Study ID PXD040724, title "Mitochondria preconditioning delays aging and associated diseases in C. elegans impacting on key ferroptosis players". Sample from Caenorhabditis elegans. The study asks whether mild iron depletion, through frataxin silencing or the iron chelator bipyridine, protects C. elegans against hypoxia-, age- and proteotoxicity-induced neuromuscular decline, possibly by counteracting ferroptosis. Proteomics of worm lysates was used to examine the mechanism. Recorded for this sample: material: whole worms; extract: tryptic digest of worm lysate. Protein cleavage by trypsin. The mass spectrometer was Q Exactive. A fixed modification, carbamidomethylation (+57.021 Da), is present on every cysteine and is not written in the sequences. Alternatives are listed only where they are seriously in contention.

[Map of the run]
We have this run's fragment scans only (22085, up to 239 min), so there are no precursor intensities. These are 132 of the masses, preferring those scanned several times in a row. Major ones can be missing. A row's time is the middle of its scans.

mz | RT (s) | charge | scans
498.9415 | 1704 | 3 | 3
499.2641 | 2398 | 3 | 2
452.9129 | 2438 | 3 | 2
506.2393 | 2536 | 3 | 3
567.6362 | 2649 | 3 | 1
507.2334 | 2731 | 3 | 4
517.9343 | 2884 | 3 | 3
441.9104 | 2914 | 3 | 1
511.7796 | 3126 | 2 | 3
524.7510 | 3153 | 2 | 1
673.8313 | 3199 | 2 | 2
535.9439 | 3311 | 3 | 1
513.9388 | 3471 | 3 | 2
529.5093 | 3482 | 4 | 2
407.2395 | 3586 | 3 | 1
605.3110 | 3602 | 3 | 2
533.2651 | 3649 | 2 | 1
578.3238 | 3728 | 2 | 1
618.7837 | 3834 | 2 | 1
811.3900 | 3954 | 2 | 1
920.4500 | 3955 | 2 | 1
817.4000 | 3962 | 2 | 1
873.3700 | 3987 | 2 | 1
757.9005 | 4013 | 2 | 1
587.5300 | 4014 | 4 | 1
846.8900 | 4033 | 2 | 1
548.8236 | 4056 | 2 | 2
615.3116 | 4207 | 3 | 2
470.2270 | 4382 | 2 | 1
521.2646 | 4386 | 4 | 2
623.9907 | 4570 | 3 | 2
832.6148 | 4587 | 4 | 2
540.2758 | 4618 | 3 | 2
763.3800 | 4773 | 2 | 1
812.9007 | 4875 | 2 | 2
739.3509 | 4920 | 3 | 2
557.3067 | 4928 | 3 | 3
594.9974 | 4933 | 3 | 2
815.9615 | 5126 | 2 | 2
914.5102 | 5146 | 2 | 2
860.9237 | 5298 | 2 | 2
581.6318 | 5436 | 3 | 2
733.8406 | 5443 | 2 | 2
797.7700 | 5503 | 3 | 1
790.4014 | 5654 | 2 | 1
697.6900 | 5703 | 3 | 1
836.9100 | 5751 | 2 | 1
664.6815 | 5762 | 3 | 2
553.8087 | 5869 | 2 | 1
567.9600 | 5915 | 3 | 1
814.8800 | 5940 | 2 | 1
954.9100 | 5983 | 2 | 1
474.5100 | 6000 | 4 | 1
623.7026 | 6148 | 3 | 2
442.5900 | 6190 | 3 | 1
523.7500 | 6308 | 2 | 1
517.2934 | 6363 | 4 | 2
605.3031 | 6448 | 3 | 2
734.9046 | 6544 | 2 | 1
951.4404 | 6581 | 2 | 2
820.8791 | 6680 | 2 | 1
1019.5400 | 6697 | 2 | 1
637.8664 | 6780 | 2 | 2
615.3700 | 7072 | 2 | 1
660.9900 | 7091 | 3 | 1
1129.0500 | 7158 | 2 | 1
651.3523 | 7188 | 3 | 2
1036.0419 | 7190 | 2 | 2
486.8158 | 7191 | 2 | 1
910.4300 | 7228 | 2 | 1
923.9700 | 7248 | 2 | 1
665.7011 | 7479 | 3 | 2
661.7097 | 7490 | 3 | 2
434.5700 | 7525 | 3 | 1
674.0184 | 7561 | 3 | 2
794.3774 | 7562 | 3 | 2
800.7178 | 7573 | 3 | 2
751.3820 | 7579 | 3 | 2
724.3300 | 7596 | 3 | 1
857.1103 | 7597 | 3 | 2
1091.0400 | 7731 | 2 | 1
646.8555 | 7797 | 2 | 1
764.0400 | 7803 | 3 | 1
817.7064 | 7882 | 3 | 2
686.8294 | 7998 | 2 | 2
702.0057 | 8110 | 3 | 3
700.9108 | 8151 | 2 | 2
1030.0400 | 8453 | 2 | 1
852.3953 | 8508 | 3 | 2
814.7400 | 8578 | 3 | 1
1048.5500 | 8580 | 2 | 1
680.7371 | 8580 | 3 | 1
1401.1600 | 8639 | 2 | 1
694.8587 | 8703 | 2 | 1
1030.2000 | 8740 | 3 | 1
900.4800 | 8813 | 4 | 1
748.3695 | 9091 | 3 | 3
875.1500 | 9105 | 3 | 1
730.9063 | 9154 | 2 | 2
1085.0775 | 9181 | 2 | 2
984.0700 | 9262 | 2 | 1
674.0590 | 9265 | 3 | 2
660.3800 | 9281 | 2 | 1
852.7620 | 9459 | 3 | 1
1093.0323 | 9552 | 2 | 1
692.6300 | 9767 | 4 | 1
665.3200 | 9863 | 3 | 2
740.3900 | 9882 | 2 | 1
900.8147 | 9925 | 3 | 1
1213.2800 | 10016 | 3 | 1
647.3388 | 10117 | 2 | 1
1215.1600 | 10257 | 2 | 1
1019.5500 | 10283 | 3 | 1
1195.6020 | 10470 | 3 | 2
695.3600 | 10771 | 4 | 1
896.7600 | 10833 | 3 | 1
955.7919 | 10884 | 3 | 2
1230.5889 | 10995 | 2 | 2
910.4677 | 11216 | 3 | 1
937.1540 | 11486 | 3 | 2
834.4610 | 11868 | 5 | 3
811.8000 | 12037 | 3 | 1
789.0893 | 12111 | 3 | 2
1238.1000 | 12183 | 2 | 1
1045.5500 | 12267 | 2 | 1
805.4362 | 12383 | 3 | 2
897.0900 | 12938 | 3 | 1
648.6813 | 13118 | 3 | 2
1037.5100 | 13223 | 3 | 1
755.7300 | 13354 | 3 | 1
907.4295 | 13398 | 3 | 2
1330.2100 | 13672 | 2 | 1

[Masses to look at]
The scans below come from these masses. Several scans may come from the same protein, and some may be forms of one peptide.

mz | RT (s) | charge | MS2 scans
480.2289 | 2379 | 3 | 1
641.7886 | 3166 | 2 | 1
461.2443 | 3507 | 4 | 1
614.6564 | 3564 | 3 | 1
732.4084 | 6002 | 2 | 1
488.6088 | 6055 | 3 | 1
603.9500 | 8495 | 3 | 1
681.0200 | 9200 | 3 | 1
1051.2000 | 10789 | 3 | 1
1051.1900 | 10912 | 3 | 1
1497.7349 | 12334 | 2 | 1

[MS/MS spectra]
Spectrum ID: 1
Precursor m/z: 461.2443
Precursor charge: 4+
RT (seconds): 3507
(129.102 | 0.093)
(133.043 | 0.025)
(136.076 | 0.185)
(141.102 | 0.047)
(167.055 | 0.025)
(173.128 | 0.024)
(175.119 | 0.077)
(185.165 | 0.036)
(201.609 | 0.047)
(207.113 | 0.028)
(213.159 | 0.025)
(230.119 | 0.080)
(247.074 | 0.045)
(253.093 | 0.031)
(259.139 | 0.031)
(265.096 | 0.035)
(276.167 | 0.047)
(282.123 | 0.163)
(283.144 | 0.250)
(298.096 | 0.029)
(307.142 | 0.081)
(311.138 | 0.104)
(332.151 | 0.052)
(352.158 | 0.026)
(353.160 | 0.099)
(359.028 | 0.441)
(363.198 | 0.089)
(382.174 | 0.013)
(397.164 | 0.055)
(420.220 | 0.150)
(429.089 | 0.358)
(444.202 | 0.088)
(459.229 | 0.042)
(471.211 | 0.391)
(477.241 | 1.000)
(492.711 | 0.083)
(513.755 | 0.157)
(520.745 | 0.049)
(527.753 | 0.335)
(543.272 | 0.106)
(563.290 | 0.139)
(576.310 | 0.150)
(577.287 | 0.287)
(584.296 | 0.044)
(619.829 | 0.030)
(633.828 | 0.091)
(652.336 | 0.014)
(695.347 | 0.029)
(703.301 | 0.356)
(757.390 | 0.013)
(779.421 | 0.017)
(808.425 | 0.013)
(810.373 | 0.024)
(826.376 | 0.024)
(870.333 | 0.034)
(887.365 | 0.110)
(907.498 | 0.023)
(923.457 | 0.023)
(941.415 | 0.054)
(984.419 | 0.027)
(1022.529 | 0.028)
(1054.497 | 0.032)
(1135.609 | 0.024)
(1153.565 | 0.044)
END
Interpretation: MDKSQVHDIVLVGGSTR - 99%
Source protein: Heat shock protein hsp-1 (hsp-1, P09446)
Peaks accounted for: 175.119 y1, 276.167 y2, 363.198 y3, 420.220 y4, 477.241 y5, 576.310 y6, 247.074 b2, 941.415 b8, 471.211 b8^2+, 1054.497 b9, 527.753 b9^2+, 1153.565 b10, 577.287 b10^2+, 633.828 b11^2+, 259.139 y2-NH3, 201.609 y4-H2O^2+, 459.229 y5-H2O, 230.119 y5-H2O^2+, 185.165 internal IV-CO, 213.159 internal IV, 253.093 internal HD

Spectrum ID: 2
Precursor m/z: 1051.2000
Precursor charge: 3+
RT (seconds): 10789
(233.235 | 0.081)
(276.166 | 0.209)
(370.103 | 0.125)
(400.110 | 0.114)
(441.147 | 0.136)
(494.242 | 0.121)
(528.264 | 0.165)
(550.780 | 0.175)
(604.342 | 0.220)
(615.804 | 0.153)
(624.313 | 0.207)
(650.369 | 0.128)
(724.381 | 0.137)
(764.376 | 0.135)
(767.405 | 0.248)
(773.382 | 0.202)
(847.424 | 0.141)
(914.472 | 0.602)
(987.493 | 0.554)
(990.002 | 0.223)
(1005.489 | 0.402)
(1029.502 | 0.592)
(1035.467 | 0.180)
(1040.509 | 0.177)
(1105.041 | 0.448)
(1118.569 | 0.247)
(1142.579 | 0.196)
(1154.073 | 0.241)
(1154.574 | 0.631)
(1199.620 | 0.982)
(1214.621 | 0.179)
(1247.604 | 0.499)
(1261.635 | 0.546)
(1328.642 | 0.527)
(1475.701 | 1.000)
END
Interpretation: RTLSSSSQASIEIDSLFEGIDFYTNITR picked at isotope +1 - 90%
Source protein: Heat shock protein hsp-1 (hsp-1, P09446)
Peaks accounted for: 276.166 y2, 604.342 y5, 767.405 y6, 914.472 y7, 1029.502 y8, 1142.579 y9, 1199.620 y10, 1328.642 y11, 1475.701 y12, 847.424 b8, 1005.489 b10, 1118.569 b11, 1247.604 b12, 624.313 b12^2+, 987.493 b10-H2O, 494.242 b10-H2O^2+, 550.780 b11-H2O^2+, 615.804 b12-NH3^2+, 773.382 b15-NH3^2+

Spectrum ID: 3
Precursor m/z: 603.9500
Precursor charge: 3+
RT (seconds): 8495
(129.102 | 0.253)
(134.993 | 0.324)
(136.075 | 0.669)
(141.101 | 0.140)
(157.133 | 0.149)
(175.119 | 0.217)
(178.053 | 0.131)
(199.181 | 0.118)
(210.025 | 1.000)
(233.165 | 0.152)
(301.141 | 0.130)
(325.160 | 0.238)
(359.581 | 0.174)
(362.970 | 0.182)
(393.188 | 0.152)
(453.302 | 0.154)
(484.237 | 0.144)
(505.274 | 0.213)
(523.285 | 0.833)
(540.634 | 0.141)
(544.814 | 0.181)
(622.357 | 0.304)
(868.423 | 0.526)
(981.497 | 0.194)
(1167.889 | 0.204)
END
Interpretation: no reliable match

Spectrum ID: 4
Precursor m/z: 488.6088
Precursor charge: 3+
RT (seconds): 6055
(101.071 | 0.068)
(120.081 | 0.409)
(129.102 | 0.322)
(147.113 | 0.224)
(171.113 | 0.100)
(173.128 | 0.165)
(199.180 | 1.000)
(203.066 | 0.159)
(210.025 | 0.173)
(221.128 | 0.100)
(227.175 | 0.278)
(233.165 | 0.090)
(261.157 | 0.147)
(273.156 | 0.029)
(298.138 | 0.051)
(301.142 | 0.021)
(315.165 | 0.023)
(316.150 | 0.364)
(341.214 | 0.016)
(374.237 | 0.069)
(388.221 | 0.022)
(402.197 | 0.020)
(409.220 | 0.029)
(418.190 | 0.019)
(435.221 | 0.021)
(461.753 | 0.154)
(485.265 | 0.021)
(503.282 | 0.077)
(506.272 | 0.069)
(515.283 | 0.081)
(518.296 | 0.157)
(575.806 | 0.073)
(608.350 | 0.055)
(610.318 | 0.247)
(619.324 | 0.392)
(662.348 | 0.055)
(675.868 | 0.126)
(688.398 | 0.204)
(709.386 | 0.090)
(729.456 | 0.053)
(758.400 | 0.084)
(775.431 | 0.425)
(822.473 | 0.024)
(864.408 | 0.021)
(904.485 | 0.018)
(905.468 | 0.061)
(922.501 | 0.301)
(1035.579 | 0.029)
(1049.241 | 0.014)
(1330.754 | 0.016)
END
Interpretation: LLSDLFSGKELNK - 99%
Source protein: Heat shock protein hsp-1 (hsp-1, P09446)
Peaks accounted for: 147.113 y1, 261.157 y2, 374.237 y3, 503.282 y4, 688.398 y6, 775.431 y7, 388.221 y7^2+, 922.501 y8, 461.753 y8^2+, 1035.579 y9, 518.296 y9^2+, 575.806 y10^2+, 619.324 y11^2+, 675.868 y12^2+, 227.175 b2, 129.102 y1-H2O, 485.265 y4-H2O, 904.485 y8-H2O, 905.468 y8-NH3, 610.318 y11-H2O^2+, 758.400 b7-H2O, 199.180 a2, 203.066 internal SD, 273.156 internal SGK, 298.138 internal LSD-H2O, 315.165 internal GKE, 316.150 internal LSD, 402.197 internal SGKE, 120.081 immonium F

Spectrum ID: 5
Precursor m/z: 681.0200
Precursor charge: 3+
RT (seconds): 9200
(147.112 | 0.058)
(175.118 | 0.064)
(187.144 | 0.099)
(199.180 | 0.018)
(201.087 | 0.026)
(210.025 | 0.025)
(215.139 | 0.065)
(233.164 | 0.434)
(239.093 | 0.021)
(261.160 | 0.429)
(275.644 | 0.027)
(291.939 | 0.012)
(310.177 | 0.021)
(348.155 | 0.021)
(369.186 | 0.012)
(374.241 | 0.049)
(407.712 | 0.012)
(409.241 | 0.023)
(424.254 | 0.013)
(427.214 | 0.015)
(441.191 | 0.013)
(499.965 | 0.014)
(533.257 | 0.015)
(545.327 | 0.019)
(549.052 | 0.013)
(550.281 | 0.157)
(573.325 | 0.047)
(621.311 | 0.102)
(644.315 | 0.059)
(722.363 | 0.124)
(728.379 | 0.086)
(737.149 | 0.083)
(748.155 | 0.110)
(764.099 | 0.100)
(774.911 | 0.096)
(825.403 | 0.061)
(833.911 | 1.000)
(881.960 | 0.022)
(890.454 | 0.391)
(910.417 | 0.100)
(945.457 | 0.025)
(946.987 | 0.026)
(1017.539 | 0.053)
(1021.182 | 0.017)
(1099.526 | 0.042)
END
Interpretation: not identified

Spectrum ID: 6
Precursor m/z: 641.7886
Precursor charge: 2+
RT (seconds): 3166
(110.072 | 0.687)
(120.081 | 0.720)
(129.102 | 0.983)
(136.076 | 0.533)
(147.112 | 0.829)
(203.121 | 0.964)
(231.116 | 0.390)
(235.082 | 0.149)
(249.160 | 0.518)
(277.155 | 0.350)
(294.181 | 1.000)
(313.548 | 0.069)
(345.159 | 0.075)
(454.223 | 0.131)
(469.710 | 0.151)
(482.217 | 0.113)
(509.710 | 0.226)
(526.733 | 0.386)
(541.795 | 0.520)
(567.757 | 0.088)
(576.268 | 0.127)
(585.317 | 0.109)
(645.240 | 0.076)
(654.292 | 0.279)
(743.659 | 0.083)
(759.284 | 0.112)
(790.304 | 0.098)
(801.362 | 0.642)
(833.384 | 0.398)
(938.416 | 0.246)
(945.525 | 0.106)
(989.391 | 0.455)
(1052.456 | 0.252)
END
Interpretation: MVNHFCAEFK - 99%
Source protein: Heat shock protein hsp-1 (hsp-1, P09446)
Peaks accounted for: 147.112 y1, 294.181 y2, 654.292 y5, 801.362 y6, 938.416 y7, 469.710 y7^2+, 1052.456 y8, 526.733 y8^2+, 576.268 y9^2+, 231.116 b2, 345.159 b3, 482.217 b4, 989.391 b8, 129.102 y1-H2O, 277.155 y2-NH3, 567.757 y9-NH3^2+, 203.121 a2, 454.223 a4, 110.072 immonium H, 120.081 immonium F

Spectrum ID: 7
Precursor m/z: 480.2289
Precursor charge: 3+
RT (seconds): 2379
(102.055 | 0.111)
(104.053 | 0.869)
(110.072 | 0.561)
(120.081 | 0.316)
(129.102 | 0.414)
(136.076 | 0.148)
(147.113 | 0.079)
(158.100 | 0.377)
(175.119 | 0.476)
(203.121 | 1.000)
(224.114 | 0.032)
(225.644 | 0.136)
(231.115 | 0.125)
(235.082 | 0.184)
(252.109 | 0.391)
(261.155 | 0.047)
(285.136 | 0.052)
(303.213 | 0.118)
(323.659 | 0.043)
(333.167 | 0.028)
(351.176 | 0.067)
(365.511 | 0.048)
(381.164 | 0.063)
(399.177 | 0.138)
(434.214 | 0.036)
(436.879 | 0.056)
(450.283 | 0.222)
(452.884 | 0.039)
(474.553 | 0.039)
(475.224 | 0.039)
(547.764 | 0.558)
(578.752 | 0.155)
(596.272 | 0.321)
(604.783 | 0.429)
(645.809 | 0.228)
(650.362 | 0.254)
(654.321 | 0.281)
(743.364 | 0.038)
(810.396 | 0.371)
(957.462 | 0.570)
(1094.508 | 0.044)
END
Relative to scan 6, the neutral mass is about 156.10 Da heavier. Shared peaks include that scan's b2. Shifted by that mass: that scan's y1 to 303.213 (y2 here), y2 to 450.283 (y3 here), y5 to 810.396 (y6 here), y6 to 957.462 (y7 here), y7 to 1094.508 (y8 here).
Interpretation: MVNHFCAEFKR - 99%
Source protein: Heat shock protein hsp-1 (hsp-1, P09446)
Peaks accounted for: 175.119 y1, 303.213 y2, 450.283 y3, 225.644 y3^2+, 650.362 y5, 810.396 y6, 957.462 y7, 1094.508 y8, 547.764 y8^2+, 365.511 y8^3+, 604.783 y9^2+, 654.321 y10^2+, 231.115 b2, 596.272 y9-NH3^2+, 645.809 y10-NH3^2+, 203.121 a2, 474.553 precursor-NH3^3+, 224.114 internal NH-CO, 252.109 internal NH, 285.136 internal HF, 351.176 internal VNH, 399.177 internal NHF, 102.055 immonium E, 104.053 immonium M, 110.072 immonium H, 120.081 immonium F

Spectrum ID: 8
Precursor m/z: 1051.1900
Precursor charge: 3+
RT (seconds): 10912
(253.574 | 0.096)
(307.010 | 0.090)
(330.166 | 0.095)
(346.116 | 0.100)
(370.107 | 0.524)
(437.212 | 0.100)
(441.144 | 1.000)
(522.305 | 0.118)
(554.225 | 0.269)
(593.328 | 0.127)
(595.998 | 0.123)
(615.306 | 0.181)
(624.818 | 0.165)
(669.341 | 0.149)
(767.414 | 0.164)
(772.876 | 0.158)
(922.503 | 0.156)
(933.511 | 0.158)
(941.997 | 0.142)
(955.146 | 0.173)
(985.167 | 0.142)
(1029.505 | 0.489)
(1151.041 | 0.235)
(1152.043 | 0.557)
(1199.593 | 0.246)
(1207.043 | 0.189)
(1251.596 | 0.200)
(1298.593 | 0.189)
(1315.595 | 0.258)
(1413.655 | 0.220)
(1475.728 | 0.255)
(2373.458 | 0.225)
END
Interpretation: RTLSSSSQASIEIDSLFEGIDFYTNITR picked at isotope +1 - 50%; else RTLSSSSQ(deam)ASIEIDSLFEGIDFYTNITR - 10%; else something unlisted - 40%
Deamidation and a 13C precursor both add about 1 Da.
Source protein: Heat shock protein hsp-1 (hsp-1, P09446), if the peptide is right
Peaks accounted for (first sequence): 767.414 y6, 1029.505 y8, 1199.593 y10, 1475.728 b14, 1251.596 y22-NH3^2+, 615.306 b6-NH3, 772.876 b15-H2O^2+, 330.166 internal SIE

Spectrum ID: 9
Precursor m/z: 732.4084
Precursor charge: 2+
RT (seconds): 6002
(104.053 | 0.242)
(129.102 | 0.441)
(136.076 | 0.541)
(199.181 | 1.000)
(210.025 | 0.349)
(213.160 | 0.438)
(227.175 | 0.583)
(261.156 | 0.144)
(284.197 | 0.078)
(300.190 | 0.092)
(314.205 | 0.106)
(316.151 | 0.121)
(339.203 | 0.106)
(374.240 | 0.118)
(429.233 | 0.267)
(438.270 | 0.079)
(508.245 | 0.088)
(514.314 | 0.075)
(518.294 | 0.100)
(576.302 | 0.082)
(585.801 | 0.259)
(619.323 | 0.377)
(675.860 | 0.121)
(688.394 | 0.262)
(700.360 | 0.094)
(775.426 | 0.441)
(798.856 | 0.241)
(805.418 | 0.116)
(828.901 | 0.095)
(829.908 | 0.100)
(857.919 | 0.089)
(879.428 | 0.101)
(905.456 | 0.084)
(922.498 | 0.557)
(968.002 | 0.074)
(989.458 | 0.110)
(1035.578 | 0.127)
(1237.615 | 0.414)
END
Same neutral mass as scan 4, at another charge. The peaks in common include scan 4's y3, y6, y7, y8, y9, y9^2+, y11^2+ and y12^2+.
Interpretation: LLSDLFSGKELNK - 99%
Source protein: Heat shock protein hsp-1 (hsp-1, P09446)
Peaks accounted for: 261.156 y2, 374.240 y3, 688.394 y6, 775.426 y7, 922.498 y8, 1035.578 y9, 518.294 y9^2+, 619.323 y11^2+, 675.860 y12^2+, 227.175 b2, 314.205 b3, 429.233 b4, 129.102 y1-H2O, 905.456 y8-NH3, 199.181 a2, 316.151 internal LSD

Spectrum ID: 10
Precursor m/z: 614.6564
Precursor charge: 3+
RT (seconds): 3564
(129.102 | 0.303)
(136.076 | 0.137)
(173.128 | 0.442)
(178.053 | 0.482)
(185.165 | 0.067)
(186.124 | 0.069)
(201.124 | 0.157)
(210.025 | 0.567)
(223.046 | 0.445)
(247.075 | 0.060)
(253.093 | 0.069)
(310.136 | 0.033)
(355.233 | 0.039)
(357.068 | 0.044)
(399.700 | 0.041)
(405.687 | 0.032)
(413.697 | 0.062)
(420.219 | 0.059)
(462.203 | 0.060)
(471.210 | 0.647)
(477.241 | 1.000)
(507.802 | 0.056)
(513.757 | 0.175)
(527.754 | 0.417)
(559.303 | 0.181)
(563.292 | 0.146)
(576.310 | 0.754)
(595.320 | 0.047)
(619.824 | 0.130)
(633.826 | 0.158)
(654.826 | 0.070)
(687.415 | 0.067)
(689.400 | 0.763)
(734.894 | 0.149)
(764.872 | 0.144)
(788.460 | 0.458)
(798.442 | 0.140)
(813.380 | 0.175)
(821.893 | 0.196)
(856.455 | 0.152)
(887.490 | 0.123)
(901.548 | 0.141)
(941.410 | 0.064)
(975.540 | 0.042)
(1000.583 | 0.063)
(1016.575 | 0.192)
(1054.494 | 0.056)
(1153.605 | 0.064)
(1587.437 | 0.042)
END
Same neutral mass as scan 1, at another charge. The peaks in common include that scan's b8, b8^2+, b9, b9^2+, b11^2+, y4, y5 and y6.
Interpretation: MDKSQVHDIVLVGGSTR - 99%
Source protein: Heat shock protein hsp-1 (hsp-1, P09446)
Peaks accounted for: 420.219 y4, 477.241 y5, 576.310 y6, 689.400 y7, 788.460 y8, 901.548 y9, 1016.575 y10, 798.442 y15^2+, 247.075 b2, 462.203 b4, 413.697 b7^2+, 941.410 b8, 471.210 b8^2+, 1054.494 b9, 527.754 b9^2+, 633.826 b11^2+, 253.093 internal HD

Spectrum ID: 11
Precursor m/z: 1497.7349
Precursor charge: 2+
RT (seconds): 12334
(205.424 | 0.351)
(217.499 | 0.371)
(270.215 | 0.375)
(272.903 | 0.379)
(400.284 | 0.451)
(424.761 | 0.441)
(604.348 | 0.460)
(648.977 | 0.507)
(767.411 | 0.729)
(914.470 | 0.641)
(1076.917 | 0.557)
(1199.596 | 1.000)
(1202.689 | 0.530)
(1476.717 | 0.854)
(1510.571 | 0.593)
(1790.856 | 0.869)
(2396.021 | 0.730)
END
Interpretation: TLSSSSQASIEIDSLFEGIDFYTNITR - 60%; else something unlisted - 40%
Source protein: Heat shock protein hsp-1 (hsp-1, P09446), if the peptide is right
Peaks accounted for: 604.348 y5, 767.411 y6, 914.470 y7, 1199.596 y10, 1790.856 y15

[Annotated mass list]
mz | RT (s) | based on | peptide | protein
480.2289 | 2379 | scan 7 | MVNHFCAEFKR | hsp-1
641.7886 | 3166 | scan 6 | MVNHFCAEFK | hsp-1
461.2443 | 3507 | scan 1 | MDKSQVHDIVLVGGSTR | hsp-1
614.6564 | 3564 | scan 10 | MDKSQVHDIVLVGGSTR | hsp-1
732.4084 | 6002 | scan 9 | LLSDLFSGKELNK | hsp-1
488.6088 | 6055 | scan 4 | LLSDLFSGKELNK | hsp-1
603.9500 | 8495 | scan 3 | unlabelled | -
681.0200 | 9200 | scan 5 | unlabelled | -
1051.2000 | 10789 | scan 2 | RTLSSSSQASIEIDSLFEGIDFYTNITR picked at isotope +1 | hsp-1
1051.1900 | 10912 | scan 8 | RTLSSSSQASIEIDSLFEGIDFYTNITR picked at isotope +1 (only a guess) | hsp-1, if the peptide is right
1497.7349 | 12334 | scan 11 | TLSSSSQASIEIDSLFEGIDFYTNITR (uncertain) | hsp-1, if the peptide is right

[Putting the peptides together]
- Scans 1, 2, 4, 6, 7, 9 and 10: 5 peptides of Heat shock protein hsp-1 (hsp-1, P09446). These scans cover residues 238-248, 273-300, 327-343 and 350-362 of its 640 residues. Scans 8 and 11 may belong here too.